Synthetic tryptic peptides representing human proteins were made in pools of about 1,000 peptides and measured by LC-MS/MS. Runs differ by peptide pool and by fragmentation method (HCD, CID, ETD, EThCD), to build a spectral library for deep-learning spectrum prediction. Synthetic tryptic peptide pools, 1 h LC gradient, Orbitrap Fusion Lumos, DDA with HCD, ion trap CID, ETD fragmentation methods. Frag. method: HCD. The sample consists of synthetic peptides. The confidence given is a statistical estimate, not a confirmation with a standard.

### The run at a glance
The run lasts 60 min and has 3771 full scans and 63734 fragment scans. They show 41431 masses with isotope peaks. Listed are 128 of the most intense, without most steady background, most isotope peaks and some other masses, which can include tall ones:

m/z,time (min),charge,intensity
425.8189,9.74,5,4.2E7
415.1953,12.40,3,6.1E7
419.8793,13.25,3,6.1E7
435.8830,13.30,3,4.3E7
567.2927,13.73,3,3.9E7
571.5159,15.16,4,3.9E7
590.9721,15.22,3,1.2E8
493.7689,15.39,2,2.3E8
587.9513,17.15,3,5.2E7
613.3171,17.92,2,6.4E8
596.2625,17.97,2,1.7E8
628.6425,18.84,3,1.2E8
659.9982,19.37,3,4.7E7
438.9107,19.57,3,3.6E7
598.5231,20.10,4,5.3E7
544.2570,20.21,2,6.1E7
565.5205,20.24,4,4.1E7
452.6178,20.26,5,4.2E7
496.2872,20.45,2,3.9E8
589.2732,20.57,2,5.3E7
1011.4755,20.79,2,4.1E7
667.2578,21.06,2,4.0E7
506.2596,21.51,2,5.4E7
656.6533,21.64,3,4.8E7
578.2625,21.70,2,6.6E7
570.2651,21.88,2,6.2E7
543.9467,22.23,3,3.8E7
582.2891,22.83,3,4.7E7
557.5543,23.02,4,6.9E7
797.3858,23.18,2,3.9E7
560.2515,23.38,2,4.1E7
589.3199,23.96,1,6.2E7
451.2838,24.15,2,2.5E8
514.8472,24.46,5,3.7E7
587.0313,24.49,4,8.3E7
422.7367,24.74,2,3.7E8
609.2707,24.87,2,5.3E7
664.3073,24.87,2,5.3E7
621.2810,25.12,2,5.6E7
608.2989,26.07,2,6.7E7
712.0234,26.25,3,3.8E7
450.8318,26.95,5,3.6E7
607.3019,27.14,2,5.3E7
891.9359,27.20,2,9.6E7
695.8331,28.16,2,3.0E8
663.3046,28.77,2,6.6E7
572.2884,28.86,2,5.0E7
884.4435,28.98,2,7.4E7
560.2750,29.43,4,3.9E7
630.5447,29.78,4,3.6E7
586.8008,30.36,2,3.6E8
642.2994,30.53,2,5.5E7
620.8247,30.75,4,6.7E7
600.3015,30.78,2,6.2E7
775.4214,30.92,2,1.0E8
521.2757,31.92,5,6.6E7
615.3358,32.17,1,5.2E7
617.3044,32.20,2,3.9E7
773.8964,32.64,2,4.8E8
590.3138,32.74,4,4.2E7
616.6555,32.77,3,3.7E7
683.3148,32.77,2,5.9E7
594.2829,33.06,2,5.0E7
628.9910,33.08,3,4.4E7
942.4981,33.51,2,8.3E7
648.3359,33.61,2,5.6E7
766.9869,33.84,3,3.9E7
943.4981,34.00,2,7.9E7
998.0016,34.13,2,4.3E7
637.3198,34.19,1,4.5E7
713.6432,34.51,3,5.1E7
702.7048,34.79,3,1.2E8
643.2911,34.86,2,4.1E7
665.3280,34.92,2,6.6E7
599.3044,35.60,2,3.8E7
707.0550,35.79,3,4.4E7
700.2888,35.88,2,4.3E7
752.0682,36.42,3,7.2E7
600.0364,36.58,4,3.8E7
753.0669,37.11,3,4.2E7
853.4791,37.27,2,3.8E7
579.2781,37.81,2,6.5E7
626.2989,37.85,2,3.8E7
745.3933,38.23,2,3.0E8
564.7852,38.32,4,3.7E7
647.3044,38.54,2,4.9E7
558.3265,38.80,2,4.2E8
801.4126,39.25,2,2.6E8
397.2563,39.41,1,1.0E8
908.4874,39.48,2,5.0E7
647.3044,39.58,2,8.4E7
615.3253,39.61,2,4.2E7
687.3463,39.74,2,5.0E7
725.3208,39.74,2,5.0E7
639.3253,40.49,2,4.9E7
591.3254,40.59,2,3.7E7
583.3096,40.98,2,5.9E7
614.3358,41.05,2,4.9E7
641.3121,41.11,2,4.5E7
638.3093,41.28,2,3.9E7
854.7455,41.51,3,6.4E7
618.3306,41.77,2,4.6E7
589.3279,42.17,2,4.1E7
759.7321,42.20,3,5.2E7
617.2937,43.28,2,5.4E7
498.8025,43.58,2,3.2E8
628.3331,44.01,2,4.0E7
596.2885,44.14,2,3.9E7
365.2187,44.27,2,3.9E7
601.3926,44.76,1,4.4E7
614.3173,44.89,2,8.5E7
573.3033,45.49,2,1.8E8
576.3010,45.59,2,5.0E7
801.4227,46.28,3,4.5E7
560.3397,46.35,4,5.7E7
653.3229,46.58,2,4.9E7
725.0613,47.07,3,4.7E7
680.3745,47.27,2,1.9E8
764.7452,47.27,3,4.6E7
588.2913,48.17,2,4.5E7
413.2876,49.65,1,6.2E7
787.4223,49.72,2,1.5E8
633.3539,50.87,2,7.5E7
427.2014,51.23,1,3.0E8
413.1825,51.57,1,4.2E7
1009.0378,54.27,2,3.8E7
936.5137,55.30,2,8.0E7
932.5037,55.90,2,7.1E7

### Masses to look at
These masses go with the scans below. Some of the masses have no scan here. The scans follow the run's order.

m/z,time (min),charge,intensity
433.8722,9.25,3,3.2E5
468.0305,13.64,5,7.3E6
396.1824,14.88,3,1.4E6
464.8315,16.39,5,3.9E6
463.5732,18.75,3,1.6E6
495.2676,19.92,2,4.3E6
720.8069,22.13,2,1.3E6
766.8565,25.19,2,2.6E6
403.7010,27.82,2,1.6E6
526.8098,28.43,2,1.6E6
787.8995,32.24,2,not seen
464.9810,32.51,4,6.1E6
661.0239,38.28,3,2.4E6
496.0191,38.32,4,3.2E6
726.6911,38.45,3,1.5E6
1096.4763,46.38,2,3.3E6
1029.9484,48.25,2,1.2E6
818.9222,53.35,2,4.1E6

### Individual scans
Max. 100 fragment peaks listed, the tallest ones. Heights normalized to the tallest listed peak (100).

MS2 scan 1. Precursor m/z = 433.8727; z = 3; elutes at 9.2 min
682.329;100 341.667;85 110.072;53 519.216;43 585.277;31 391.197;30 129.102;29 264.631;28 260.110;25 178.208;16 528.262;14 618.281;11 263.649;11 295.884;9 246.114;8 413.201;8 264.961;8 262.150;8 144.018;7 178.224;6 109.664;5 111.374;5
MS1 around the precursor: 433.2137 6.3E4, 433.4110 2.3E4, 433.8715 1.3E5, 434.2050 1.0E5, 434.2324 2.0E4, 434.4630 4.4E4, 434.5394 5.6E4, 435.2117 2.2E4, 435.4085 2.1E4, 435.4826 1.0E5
Fragment annotation:
  262.15 y2
  391.20 y3
  528.26 y4
  264.63 y4++
  585.28 y5
  682.33 y6
  341.67 y6++
  519.22 b4
  260.11 b4++
  618.28 b5
  110.07 imm(H)
Proposed peptides:
  PM(ox)HHVPGHESR, 99%

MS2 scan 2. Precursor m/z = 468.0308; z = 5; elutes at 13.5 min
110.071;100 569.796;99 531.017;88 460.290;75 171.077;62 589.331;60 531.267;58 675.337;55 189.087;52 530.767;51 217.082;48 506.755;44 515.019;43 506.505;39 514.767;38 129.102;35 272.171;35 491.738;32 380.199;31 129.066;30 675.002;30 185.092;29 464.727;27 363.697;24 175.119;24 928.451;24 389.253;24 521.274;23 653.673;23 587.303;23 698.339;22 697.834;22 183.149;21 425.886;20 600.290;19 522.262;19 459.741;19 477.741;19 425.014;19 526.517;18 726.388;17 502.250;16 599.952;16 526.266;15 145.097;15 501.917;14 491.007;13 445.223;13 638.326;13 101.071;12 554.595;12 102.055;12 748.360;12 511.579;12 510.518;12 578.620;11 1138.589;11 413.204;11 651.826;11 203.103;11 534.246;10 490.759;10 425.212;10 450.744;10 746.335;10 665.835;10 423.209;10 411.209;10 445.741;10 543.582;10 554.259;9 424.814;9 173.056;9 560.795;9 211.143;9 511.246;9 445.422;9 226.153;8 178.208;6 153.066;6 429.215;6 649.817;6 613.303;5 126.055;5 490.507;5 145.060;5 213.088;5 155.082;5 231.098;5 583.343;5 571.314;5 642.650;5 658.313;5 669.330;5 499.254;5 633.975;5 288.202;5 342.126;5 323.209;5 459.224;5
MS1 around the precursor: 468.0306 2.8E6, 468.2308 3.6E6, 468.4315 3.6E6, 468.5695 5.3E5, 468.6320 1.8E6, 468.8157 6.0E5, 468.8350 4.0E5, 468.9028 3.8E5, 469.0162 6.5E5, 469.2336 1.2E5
Fragment annotation:
  175.12 y1
  288.20 y2
  389.25 y3
  460.29 y4
  589.33 y5
  726.39 y6
  363.70 y6++
  928.45 y8
  464.73 y8++
  521.27 y9++
  1138.59 y10
  569.80 y10++
  380.20 y10+++
  638.33 y11++
  425.89 y11+++
  554.26 y14+++
  599.95 y15+++
  213.09 b2
  748.36 b13++
  571.31 y5-H2O
  560.80 y10-H2O++
  698.34 y12-NH3++
  522.26 b5-NH3
  185.09 a2
  323.21 internal PPK
  413.20 internal PISD
  102.06 imm(E)
  110.07 imm(H)
  554.60 y14+++ isotope
  600.29 y15+++ isotope
Proposed peptides:
  DPPKTHM(ox)THHPISDHEATLR, 99%

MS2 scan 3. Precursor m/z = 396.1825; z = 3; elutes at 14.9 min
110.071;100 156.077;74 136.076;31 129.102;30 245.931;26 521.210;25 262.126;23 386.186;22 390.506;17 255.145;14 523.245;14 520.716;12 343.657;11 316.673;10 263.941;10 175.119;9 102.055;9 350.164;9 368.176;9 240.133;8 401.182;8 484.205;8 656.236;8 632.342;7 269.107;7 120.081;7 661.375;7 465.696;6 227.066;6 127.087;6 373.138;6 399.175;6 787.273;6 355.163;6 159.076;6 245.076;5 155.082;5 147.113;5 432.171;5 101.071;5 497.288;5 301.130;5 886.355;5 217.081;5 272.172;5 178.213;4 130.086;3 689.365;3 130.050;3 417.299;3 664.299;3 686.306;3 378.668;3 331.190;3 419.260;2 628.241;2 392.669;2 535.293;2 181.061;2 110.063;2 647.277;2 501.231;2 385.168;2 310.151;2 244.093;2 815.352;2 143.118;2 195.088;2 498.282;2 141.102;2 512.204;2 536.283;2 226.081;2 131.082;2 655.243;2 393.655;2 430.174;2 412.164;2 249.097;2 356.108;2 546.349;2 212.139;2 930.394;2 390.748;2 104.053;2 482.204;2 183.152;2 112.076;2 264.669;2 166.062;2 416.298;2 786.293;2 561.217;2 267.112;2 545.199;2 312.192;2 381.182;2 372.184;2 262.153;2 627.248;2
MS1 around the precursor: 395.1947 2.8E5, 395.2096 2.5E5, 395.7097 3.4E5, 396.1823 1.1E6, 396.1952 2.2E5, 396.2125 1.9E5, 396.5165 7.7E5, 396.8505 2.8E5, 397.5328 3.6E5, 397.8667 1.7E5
Fragment annotation:
  156.08 y1
  255.15 y2
  386.19 y3
  523.25 y4
  262.13 y4++
  686.31 y5
  343.66 y5++
  815.35 y6
  930.39 y7
  465.70 y7++
  372.18 b3
  501.23 b4
  664.30 b5
  401.18 b6++
  368.18 y3-H2O
  399.18 y6-H2O++
  520.72 y8-H2O++
  521.21 y8-NH3++
  240.13 b2-NH3
  120.08 b2-H2O++
  355.16 b3-NH3
  484.21 b4-NH3
  647.28 b5-NH3
  392.67 b6-NH3++
  390.51 precursor-NH3+++
  217.08 internal DE-CO
  227.07 internal DE-H2O
  244.09 internal QD
  245.08 internal DE
  269.11 internal HM
  301.13 internal YH
  373.14 internal QDE
  412.16 internal EYH-H2O
  430.17 internal EYH
  432.17 internal YHM
  545.20 internal DEYH
  561.22 internal EYHM
  101.07 imm(Q)
  102.06 imm(E)
  104.05 imm(M)
  110.07 imm(H)
  136.08 imm(Y)
Proposed peptides:
  KQDEYHMVH, 99%

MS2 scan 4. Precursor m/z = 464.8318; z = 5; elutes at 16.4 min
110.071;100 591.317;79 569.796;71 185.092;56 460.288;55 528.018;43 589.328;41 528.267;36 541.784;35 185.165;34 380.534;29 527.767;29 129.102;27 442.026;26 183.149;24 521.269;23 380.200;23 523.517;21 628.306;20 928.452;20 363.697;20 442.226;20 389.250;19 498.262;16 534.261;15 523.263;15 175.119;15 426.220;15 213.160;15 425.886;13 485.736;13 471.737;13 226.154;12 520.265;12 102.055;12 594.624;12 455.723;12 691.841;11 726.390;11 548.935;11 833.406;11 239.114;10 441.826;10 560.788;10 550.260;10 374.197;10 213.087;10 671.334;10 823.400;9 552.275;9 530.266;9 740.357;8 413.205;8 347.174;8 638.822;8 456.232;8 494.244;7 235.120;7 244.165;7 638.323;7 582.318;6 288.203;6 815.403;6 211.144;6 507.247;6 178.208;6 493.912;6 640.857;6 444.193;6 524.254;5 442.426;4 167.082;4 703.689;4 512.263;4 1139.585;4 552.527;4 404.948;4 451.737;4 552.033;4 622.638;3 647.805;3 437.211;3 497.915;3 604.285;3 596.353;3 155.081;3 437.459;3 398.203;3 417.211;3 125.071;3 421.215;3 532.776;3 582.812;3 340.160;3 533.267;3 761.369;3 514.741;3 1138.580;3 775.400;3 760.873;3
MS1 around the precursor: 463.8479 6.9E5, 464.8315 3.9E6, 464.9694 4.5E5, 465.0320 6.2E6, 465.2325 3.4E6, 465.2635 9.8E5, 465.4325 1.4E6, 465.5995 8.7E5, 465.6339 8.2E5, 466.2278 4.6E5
Compared with scan 2, this peptide measures about 16.00 Da lighter. Recurring here: scan 2's y6++, y8, y9++, y10, y10++, y10+++, y11++ and y11+++. Shifted by that mass, divided by the ion's charge: that scan's b13++ to 740.36, y14+++ to 548.94, y15+++ to 594.62.
Fragment annotation:
  175.12 y1
  288.20 y2
  389.25 y3
  460.29 y4
  589.33 y5
  726.39 y6
  363.70 y6++
  421.22 y7++
  928.45 y8
  521.27 y9++
  1138.58 y10
  569.80 y10++
  380.20 y10+++
  638.32 y11++
  425.89 y11+++
  548.94 y14+++
  594.62 y15+++
  628.31 y16+++
  441.83 y19^5
  213.09 b2
  740.36 b13++
  493.91 b13+++
  823.40 y7-H2O
  455.72 y8-H2O++
  512.26 y9-H2O++
  560.79 y10-H2O++
  514.74 b9-NH3++
  185.09 a2
  183.15 internal PI-CO
  211.14 internal PI
  226.15 internal PK
  235.12 internal HP
  239.11 internal TH
  413.21 internal PISD
  550.26 internal PISDH
  102.06 imm(E)
  110.07 imm(H)
  380.53 y10+++ isotope
  426.22 y11+++ isotope
  442.03 y19^5 isotope
  442.23 y19^5 2nd isotope
  442.43 y19^5 3rd isotope
  456.23 y8-H2O++ isotope
  494.24 b13+++ isotope
  638.82 y11++ isotope
  1139.59 y10 isotope
Proposed peptides:
  DPPKTHMTHHPISDHEATLR, 99%

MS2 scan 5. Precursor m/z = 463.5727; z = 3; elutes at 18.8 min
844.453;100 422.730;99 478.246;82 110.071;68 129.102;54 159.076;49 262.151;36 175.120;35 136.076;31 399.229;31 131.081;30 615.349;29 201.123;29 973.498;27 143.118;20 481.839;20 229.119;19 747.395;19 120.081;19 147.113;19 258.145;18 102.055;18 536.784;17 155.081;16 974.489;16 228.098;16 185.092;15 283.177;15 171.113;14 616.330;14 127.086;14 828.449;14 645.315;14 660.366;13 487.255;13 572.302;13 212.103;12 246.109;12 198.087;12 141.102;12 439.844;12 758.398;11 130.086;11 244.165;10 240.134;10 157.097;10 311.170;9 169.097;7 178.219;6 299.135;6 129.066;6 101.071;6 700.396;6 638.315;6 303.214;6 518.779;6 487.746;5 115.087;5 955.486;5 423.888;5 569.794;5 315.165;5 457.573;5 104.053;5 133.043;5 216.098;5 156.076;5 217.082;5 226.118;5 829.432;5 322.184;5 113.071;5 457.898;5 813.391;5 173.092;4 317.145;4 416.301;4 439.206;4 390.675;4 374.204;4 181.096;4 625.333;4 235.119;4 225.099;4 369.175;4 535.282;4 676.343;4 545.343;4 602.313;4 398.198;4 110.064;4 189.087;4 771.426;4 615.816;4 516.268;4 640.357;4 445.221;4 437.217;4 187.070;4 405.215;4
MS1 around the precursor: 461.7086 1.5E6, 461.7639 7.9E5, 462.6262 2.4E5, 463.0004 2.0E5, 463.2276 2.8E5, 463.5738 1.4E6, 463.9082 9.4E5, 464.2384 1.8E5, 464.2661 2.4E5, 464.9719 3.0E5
Fragment annotation:
  175.12 y1
  303.21 y2
  416.30 y3
  545.34 y4
  660.37 y5
  747.40 y6
  374.20 y6++
  844.45 y7
  422.73 y7++
  973.50 y8
  487.26 y8++
  536.78 y9++
  572.30 y10++
  615.82 y11++
  159.08 b2
  246.11 b3
  317.15 b4
  955.49 y8-H2O
  478.25 y8-H2O++
  228.10 b3-H2O
  299.14 b4-H2O
  398.20 b5-H2O
  131.08 a2
  457.57 precursor-H2O+++
  457.90 precursor-NH3+++
  143.12 internal AV-CO
  157.10 internal PS-CO
  171.11 internal AV
  185.09 internal PS
  198.09 internal GSA-H2O
  201.12 internal VE-CO
  216.10 internal GSA
  229.12 internal VE
  240.13 internal SAV-H2O
  258.15 internal SAV
  315.17 internal GSAV
  102.06 imm(E)
  974.49 y8 isotope
Proposed peptides:
  TGSAVEPSDEIKR, 99%

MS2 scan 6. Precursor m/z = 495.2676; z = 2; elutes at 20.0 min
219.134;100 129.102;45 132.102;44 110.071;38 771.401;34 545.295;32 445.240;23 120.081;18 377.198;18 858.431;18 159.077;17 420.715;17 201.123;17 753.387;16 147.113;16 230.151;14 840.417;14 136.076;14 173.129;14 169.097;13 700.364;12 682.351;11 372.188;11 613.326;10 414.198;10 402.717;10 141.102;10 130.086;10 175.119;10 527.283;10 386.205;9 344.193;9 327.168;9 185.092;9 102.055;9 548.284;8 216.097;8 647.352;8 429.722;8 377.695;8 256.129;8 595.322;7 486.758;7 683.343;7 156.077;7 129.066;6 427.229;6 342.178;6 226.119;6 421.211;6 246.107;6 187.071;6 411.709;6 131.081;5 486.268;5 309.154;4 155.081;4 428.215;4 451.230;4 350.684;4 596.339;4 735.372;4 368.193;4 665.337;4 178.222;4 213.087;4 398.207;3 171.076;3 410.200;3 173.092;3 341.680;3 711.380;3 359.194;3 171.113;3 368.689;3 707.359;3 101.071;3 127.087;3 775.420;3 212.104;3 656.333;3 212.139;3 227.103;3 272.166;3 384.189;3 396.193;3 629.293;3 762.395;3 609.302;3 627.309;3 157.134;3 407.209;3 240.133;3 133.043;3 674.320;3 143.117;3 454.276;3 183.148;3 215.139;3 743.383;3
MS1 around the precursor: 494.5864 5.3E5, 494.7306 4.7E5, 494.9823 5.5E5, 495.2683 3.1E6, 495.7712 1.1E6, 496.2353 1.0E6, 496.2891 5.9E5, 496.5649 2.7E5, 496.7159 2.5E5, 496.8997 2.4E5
Fragment annotation:
  132.10 y1
  219.13 y2
  377.20 y4
  545.30 y6
  230.15 b2
  344.19 b3
  445.24 b4
  613.33 b6
  700.36 b7
  350.68 b7++
  771.40 b8
  386.21 b8++
  858.43 b9
  429.72 b9++
  201.12 y2-H2O
  359.19 y4-H2O
  527.28 y6-H2O
  212.14 b2-H2O
  327.17 b3-NH3
  427.23 b4-H2O
  428.22 b4-NH3
  595.32 b6-H2O
  682.35 b7-H2O
  683.34 b7-NH3
  341.68 b7-H2O++
  753.39 b8-H2O
  377.70 b8-NH3++
  840.42 b9-H2O
  420.72 b9-H2O++
  421.21 b9-NH3++
  486.27 precursor-H2O++
  486.76 precursor-NH3++
  131.08 internal AS-CO
  141.10 internal PA-CO
  159.08 internal AS
  169.10 internal PA
  216.10 internal NT
  246.11 internal SAS
  256.13 internal PAS
  384.19 internal NTPA
  414.20 internal PASAS
Proposed peptides:
  TKNTPASASL, 99%

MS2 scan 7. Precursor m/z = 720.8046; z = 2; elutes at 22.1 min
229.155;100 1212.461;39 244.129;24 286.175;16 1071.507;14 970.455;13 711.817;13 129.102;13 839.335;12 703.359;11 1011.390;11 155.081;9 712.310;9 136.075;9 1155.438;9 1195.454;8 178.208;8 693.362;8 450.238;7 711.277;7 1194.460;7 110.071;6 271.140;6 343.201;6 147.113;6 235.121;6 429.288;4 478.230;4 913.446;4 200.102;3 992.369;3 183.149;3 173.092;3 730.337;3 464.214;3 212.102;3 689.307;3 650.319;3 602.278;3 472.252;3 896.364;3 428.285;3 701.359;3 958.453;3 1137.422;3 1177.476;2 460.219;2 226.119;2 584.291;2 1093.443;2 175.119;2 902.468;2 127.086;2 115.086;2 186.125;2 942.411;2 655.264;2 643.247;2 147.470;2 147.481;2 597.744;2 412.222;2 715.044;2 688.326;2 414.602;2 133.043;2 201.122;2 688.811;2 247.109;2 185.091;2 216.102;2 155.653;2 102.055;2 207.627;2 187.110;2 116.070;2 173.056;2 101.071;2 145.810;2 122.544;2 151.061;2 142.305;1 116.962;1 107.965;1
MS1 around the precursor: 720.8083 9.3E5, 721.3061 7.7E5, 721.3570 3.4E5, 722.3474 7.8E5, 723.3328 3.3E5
Fragment annotation:
  229.16 y2
  286.18 y3
  343.20 y4
  602.28 y7
  730.34 y8
  464.21 b4
  711.28 b6
  839.34 b7
  896.36 b8
  1011.39 b9
  1155.44 b11
  1212.46 b12
  655.26 b13++
  412.22 y5-H2O
  1137.42 b11-H2O
  1194.46 b12-H2O
  127.09 internal GP-CO
  155.08 internal GP
  173.06 internal GD
  186.13 internal GK
  212.10 internal GGP
  244.13 internal KD
  101.07 imm(Q)
  133.04 imm(C(cam))
  136.08 imm(Y)
  1195.45 b12-H2O isotope
Proposed peptides:
  YGKDSC(cam)QGDSGGPL, 99%

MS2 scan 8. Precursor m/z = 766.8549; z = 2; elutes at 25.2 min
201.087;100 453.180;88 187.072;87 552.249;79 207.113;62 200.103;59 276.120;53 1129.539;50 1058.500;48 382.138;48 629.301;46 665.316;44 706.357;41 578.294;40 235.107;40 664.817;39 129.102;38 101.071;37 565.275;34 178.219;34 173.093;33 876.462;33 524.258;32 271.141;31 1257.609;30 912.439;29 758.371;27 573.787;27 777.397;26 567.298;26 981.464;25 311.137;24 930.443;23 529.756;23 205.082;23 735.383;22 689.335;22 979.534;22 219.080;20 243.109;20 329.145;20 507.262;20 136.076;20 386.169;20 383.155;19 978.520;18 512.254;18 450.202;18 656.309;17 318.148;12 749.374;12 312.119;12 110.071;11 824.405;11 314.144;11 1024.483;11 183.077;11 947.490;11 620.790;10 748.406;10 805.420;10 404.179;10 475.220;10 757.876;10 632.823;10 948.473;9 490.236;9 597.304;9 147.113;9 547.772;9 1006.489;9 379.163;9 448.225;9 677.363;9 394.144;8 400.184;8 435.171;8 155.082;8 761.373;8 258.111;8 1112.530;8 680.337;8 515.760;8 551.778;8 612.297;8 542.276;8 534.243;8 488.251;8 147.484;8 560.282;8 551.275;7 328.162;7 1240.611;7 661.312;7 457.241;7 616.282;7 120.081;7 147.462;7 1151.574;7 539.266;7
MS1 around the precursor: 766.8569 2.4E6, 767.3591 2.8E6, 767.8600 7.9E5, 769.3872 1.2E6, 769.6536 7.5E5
Fragment annotation:
  205.08 y2
  276.12 y3
  404.18 y4
  475.22 y5
  981.46 y9
  1151.57 y11
  235.11 b2
  453.18 b4
  552.25 b5
  680.34 b6
  930.44 b8
  1058.50 b9
  529.76 b9++
  1129.54 b10
  565.28 b10++
  1257.61 b11
  629.30 b11++
  664.82 b12++
  187.07 y2-H2O
  258.11 y3-H2O
  386.17 y4-H2O
  318.15 b3-CH4SO
  435.17 b4-H2O
  488.25 b5-CH4SO
  534.24 b5-H2O
  749.37 b7-H2O
  912.44 b8-H2O
  620.79 b11-NH3++
  656.31 b12-NH3++
  207.11 a2
  524.26 a5
  173.09 internal AE-CO
  183.08 internal AE-H2O
  200.10 internal QA
  201.09 internal AE
  219.08 internal M(ox)A
  271.14 internal AQA
  311.14 internal QAE-H2O
  328.16 internal QAQ
  329.15 internal QAE
  379.16 internal SYQ
  400.18 internal AQAE
  450.20 internal SYQA
  507.26 internal KSYQ
  101.07 imm(Q)
  120.08 imm(F)
  136.08 imm(Y)
  665.32 b12++ isotope
Proposed peptides:
  SFM(ox)AVKSYQAQAEG, 99%

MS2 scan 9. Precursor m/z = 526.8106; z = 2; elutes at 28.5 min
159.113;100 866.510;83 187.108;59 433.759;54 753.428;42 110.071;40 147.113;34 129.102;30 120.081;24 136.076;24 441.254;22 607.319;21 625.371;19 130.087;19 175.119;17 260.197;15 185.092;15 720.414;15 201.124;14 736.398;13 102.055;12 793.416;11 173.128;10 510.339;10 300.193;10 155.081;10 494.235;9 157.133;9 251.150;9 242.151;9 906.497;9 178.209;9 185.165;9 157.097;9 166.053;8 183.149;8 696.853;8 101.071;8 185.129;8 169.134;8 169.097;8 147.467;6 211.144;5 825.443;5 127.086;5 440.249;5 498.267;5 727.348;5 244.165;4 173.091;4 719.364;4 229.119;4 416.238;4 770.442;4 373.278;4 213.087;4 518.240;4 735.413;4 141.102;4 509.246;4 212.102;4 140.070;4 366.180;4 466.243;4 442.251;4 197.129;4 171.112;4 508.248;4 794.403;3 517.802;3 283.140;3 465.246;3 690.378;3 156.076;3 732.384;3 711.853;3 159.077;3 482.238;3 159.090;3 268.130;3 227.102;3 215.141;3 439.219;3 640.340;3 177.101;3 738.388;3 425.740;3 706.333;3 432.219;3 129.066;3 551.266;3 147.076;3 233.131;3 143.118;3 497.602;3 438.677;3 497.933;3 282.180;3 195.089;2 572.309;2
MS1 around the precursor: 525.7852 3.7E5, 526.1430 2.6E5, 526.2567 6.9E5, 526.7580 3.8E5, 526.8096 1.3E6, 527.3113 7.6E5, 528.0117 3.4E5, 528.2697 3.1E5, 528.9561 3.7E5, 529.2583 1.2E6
Fragment annotation:
  147.11 y1
  260.20 y2
  373.28 y3
  510.34 y4
  625.37 y5
  753.43 y6
  866.51 y7
  433.76 y7++
  187.11 b2
  300.19 b3
  793.42 b7
  906.50 b8
  129.10 y1-H2O
  130.09 y1-NH3
  735.41 y6-H2O
  736.40 y6-NH3
  169.10 b2-H2O
  282.18 b3-H2O
  159.11 a2
  517.80 precursor-H2O++
  242.15 internal LQ
  251.15 internal HL
  366.18 internal DHL
  494.24 internal LQDH
  101.07 imm(Q)
  110.07 imm(H)
Proposed peptides:
  SVLQDHLIK, 99%

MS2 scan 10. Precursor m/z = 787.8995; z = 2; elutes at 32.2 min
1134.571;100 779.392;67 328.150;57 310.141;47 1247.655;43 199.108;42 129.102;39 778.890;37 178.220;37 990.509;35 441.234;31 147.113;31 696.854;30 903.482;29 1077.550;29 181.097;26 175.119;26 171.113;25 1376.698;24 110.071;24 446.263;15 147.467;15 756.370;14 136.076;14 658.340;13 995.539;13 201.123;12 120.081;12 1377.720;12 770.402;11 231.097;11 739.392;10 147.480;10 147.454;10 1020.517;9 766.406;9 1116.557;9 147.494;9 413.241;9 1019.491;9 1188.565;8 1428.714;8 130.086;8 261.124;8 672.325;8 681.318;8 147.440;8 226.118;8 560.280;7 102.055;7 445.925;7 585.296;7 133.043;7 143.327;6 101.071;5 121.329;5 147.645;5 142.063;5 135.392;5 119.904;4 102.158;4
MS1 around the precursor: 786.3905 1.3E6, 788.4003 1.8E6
Fragment annotation:
  147.11 y1
  446.26 y4
  903.48 y9
  990.51 y10
  1077.55 y11
  1134.57 y12
  1247.66 y13
  1376.70 y14
  739.39 y15++
  199.11 b2
  328.15 b3
  441.23 b4
  585.30 b6
  672.33 b7
  1428.71 b15
  129.10 y1-H2O
  130.09 y1-NH3
  1116.56 y12-H2O
  181.10 b2-H2O
  310.14 b3-H2O
  171.11 a2
  413.24 a4
  778.89 precursor-H2O++
  779.39 precursor-NH3++
  231.10 internal TE
  102.06 imm(E)
  1377.72 y14 isotope
Proposed peptides:
  PTELGSSGSALEEGIK, 99%

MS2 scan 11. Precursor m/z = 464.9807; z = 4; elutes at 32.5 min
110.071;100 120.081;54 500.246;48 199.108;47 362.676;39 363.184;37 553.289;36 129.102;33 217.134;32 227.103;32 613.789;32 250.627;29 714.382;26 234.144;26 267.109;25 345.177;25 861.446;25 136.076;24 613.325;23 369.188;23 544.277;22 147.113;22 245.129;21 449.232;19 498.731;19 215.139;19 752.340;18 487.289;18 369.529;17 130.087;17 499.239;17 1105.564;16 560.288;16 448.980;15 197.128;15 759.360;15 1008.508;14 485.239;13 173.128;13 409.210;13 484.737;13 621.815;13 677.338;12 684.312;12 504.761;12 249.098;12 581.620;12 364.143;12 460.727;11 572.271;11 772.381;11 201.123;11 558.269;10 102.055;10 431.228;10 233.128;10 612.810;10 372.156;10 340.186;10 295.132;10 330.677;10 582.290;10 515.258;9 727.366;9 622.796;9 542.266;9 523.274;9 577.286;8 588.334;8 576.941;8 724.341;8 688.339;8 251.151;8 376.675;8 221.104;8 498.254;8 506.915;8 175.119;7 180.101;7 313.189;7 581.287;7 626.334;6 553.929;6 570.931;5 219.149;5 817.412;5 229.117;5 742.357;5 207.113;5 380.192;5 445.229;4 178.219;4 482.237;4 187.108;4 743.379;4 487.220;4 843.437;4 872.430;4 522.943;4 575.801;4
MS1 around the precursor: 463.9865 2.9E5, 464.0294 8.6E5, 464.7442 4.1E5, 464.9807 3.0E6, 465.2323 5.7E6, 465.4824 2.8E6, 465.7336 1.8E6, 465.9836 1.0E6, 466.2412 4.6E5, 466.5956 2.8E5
Fragment annotation:
  147.11 y1
  234.14 y2
  363.18 y3
  500.25 y4
  250.63 y4++
  613.33 y5
  714.38 y6
  861.45 y7
  431.23 y7++
  1008.51 y8
  504.76 y8++
  1105.56 y9
  553.29 y9++
  369.19 y9+++
  621.82 y10++
  759.36 y12++
  544.28 y13+++
  227.10 b2
  340.19 b3
  487.22 b4
  752.34 b6
  376.68 b6++
  498.73 b8++
  572.27 b9++
  622.80 b10++
  570.93 b14+++
  129.10 y1-H2O
  130.09 y1-NH3
  345.18 y3-H2O
  482.24 y4-H2O
  843.44 y7-H2O
  612.81 y10-H2O++
  677.34 y11-NH3++
  727.37 y12-CH4SO++
  688.34 b6-CH4SO
  613.79 b10-H2O++
  199.11 a2
  724.34 a6
  448.98 precursor-CH4SO++++
  460.73 precursor-NH3++++
  197.13 internal TL-H2O
  215.14 internal TL
  217.13 internal PF-CO
  245.13 internal PF
  249.10 internal HE-H2O
  251.15 internal LH
  267.11 internal HE
  380.19 internal LHE
  743.38 internal PFFTLH
  102.06 imm(E)
  110.07 imm(H)
  120.08 imm(F)
  369.53 y9+++ isotope
  449.23 precursor-CH4SO++++ isotope
  499.24 b8++ isotope
Proposed peptides:
  PELM(ox)QHPFFTLHESK, 99%

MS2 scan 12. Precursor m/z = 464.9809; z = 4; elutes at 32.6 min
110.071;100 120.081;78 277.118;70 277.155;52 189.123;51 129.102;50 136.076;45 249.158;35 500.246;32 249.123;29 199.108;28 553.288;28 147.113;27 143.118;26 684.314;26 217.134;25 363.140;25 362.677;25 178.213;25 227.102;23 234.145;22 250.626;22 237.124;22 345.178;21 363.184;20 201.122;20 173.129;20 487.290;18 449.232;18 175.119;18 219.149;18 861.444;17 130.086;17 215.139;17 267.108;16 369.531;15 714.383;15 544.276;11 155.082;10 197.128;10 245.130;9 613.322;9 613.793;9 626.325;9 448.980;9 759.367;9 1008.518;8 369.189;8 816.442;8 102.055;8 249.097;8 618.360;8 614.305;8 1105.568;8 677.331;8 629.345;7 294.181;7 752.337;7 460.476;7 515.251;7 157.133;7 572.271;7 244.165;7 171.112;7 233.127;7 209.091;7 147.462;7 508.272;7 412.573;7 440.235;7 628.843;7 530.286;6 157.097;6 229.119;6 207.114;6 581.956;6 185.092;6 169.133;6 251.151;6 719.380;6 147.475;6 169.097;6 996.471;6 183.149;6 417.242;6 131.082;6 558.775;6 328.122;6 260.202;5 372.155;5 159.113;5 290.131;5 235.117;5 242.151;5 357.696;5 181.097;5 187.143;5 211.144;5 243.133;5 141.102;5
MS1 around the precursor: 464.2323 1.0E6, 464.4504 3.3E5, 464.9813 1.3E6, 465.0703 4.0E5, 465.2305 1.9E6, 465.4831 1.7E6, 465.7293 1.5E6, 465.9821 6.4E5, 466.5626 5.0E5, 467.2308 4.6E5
The same precursor as scan 11 and at about the same time. The peaks in common include that scan's y6, y7, y8, y9, y9++, y9+++, y12++ and y13+++.
Fragment annotation:
  147.11 y1
  234.15 y2
  363.18 y3
  500.25 y4
  250.63 y4++
  613.32 y5
  714.38 y6
  357.70 y6++
  861.44 y7
  1008.52 y8
  1105.57 y9
  553.29 y9++
  369.19 y9+++
  759.37 y12++
  544.28 y13+++
  227.10 b2
  752.34 b6
  996.47 b8
  572.27 b9++
  129.10 y1-H2O
  130.09 y1-NH3
  345.18 y3-H2O
  677.33 y11-NH3++
  209.09 b2-H2O
  613.79 b10-H2O++
  199.11 a2
  448.98 precursor-CH4SO++++
  460.48 precursor-H2O++++
  102.06 imm(E)
  110.07 imm(H)
  120.08 imm(F)
  449.23 precursor-CH4SO++++ isotope
  614.31 b10-H2O++ isotope
Proposed peptides:
  PELM(ox)QHPFFTLHESK, 99%

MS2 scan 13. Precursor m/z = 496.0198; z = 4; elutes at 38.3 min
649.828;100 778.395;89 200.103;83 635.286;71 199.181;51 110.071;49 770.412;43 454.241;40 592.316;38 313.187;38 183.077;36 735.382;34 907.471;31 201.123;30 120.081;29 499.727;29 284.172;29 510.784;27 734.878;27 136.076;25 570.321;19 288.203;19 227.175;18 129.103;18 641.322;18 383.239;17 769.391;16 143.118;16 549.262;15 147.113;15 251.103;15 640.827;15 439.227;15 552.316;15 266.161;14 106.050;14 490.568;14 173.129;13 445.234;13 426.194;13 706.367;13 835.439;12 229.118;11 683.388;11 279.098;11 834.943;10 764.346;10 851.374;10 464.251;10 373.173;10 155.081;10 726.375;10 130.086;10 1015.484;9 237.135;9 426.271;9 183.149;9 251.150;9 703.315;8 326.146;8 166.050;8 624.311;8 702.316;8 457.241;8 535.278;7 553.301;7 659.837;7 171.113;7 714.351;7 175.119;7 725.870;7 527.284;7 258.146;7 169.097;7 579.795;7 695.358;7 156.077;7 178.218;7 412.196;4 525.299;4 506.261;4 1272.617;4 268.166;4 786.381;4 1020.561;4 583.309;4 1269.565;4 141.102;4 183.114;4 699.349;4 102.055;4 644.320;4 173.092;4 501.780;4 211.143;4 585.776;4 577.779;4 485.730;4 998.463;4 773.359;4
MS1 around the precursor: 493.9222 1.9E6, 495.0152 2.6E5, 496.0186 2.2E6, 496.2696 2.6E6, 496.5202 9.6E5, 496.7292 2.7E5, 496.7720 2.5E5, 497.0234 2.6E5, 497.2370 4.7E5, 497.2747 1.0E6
Fragment annotation:
  147.11 y1
  284.17 y2
  383.24 y3
  770.41 y7
  907.47 y8
  454.24 y8++
  1020.56 y9
  510.78 y9++
  592.32 y10++
  706.37 y12++
  734.88 y13++
  778.40 y14++
  834.94 y15++
  200.10 b2
  313.19 b3
  426.27 b4
  570.32 b6
  649.83 b12++
  129.10 y1-H2O
  130.09 y1-NH3
  266.16 y2-H2O
  445.23 y8-H2O++
  501.78 y9-H2O++
  583.31 y10-H2O++
  725.87 y13-H2O++
  726.38 y13-NH3++
  769.39 y14-H2O++
  183.08 b2-NH3
  552.32 b6-H2O
  553.30 b6-NH3
  640.83 b12-H2O++
  641.32 b12-NH3++
  143.12 internal GL-CO
  171.11 internal GL
  173.13 internal LS-CO
  183.11 internal LS-H2O
  199.18 internal LL-CO
  201.12 internal LS
  227.18 internal LL
  229.12 internal LD
  237.14 internal VH
  251.10 internal DY-CO
  251.15 internal LH
  258.15 internal LSG
  279.10 internal DY
  373.17 internal SGLD
  110.07 imm(H)
  136.08 imm(Y)
  735.38 y13++ isotope
  835.44 y15++ isotope
Proposed peptides:
  AQLLSGLDYLHSNSVVHK, 99%

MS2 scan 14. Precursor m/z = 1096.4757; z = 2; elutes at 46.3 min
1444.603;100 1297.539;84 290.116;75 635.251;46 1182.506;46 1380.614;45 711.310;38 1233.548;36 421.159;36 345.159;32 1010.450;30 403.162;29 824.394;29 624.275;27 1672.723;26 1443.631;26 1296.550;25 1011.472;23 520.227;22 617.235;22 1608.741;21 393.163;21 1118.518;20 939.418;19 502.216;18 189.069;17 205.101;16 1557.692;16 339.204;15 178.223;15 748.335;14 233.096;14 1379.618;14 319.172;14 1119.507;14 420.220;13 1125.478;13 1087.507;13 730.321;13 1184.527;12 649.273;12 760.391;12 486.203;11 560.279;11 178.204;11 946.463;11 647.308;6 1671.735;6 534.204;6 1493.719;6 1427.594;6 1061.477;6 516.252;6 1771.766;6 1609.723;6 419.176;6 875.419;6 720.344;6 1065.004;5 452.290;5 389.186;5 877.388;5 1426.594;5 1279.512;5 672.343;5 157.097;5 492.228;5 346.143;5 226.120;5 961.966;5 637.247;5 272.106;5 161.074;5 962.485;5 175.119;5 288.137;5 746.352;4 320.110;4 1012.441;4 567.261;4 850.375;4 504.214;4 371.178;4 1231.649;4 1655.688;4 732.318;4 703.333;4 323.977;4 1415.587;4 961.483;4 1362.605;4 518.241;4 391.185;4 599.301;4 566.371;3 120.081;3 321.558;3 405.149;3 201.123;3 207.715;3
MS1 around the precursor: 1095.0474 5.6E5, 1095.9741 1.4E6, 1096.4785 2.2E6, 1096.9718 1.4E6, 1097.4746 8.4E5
Fragment annotation:
  175.12 y1
  319.17 y3
  420.22 y4
  567.26 y5
  624.28 y6
  711.31 y7
  824.39 y8
  939.42 y9
  1125.48 y11
  1297.54 y13
  649.27 y13++
  1444.60 y14
  1557.69 y15
  1672.72 y16
  1771.77 y17
  233.10 b2
  290.12 b3
  421.16 b4
  520.23 b5
  635.25 b6
  748.34 b7
  1010.45 b9
  1182.51 b11
  560.28 y6-CH4SO
  647.31 y7-CH4SO
  760.39 y8-CH4SO
  875.42 y9-CH4SO
  946.46 y10-CH4SO
  1061.48 y11-CH4SO
  1118.52 y12-CH4SO
  1233.55 y13-CH4SO
  1279.51 y13-H2O
  1380.61 y14-CH4SO
  1426.59 y14-H2O
  1427.59 y14-NH3
  1655.69 y16-NH3
  272.11 b3-H2O
  502.22 b5-H2O
  617.24 b6-H2O
  730.32 b7-H2O
  877.39 b8-H2O
  205.10 a2
  393.16 a4
  492.23 a5
  720.34 a7
  161.07 internal MG-CO
  189.07 internal MG
  201.12 internal LS
  288.14 internal GMV
  320.11 internal MGM
  346.14 internal MVD
  403.16 internal GMVD
  419.18 internal MGMV
  120.08 imm(F)
  1119.51 y12-CH4SO isotope
Proposed peptides:
  TMGMVDIFN(deam)GDADLSGM(ox)TGSR, 99%

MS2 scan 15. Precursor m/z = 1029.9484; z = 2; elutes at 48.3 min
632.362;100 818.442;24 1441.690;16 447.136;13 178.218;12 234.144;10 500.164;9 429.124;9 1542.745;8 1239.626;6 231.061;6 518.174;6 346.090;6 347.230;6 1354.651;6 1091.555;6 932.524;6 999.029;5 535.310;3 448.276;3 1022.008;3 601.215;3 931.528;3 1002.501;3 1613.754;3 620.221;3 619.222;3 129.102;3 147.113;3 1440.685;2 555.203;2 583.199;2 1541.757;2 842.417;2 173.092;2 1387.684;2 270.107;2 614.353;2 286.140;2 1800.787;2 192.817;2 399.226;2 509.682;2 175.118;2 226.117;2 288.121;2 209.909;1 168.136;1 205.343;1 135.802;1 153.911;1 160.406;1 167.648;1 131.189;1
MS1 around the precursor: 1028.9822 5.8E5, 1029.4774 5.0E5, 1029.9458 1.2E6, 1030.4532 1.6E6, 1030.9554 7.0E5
Fragment annotation:
  147.11 y1
  234.14 y2
  347.23 y3
  448.28 y4
  535.31 y5
  632.36 y6
  818.44 y7
  931.53 y8
  1091.56 y9
  1440.69 y12
  231.06 b2
  346.09 b3
  447.14 b4
  518.17 b5
  619.22 b6
  129.10 y1-H2O
  614.35 y6-H2O
  429.12 b4-H2O
  500.16 b5-H2O
  601.22 b6-H2O
  173.09 internal TA
  270.11 internal DTA-H2O
  286.14 internal PST
  288.12 internal DTA
  399.23 internal PSTL
Proposed peptides:
  DDDTATSDFC(cam)LWPSTLSK, 99%

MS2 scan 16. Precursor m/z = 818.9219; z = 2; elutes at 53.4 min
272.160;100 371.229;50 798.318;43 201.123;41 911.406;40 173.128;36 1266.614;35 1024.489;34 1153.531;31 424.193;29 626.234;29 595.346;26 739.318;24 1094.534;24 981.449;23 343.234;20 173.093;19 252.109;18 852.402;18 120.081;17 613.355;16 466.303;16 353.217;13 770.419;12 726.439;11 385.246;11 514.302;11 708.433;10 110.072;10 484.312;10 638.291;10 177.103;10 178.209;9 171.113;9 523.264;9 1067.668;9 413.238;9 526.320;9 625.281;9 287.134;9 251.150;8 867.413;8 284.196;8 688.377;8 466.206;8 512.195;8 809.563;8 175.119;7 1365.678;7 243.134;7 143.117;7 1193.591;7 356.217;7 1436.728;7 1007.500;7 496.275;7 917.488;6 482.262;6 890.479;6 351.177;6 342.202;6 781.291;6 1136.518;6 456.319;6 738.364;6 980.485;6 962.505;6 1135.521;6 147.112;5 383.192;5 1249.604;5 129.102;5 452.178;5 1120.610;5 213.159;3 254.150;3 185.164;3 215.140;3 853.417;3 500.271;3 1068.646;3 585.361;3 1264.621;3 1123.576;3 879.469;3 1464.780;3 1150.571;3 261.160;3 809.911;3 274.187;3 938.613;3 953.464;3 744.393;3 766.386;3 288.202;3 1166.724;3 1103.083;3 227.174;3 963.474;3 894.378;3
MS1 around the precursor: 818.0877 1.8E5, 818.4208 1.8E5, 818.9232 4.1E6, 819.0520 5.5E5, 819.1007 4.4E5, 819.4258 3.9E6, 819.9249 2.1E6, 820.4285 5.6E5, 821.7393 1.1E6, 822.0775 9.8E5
Fragment annotation:
  173.09 y2
  287.13 y3
  424.19 y4
  523.26 y5
  638.29 y6
  798.32 y7
  911.41 y8
  1024.49 y9
  1153.53 y10
  1266.61 y11
  1365.68 y12
  1436.73 y13
  201.12 b2
  272.16 b3
  371.23 b4
  484.31 b5
  613.36 b6
  726.44 b7
  781.29 y7-NH3
  894.38 y8-NH3
  1135.52 y10-H2O
  254.15 b3-H2O
  353.22 b4-H2O
  466.30 b5-H2O
  595.35 b6-H2O
  708.43 b7-H2O
  173.13 a2
  343.23 a4
  456.32 a5
  585.36 a6
  809.91 precursor-H2O++
  143.12 internal AV-CO
  171.11 internal AV
  185.16 internal VL-CO
  213.16 internal VL
  215.14 internal LE-CO
  227.17 internal LI
  243.13 internal LE
  252.11 internal HN
  284.20 internal IAV
  342.20 internal VLE
  351.18 internal VHN
  356.22 internal LEL
  413.24 internal AVLE
  466.21 internal DVHN
  512.20 internal C(cam)DVH
  110.07 imm(H)
  1136.52 y10-H2O isotope
Proposed peptides:
  SIAVLELIC(cam)DVHNPG, 99%

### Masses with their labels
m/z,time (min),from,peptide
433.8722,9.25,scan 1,PM(ox)HHVPGHESR
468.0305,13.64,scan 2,DPPKTHM(ox)THHPISDHEATLR
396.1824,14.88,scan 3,KQDEYHMVH
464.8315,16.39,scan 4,DPPKTHMTHHPISDHEATLR
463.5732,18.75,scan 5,TGSAVEPSDEIKR
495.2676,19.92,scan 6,TKNTPASASL
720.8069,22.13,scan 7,YGKDSC(cam)QGDSGGPL
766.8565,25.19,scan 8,SFM(ox)AVKSYQAQAEG
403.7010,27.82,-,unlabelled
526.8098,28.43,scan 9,SVLQDHLIK
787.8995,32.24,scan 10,PTELGSSGSALEEGIK
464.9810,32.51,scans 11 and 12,PELM(ox)QHPFFTLHESK
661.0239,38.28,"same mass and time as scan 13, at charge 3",AQLLSGLDYLHSNSVVHK
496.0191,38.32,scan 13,AQLLSGLDYLHSNSVVHK
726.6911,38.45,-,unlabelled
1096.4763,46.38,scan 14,TMGMVDIFN(deam)GDADLSGM(ox)TGSR
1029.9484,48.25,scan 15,DDDTATSDFC(cam)LWPSTLSK
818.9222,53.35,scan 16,SIAVLELIC(cam)DVHNPG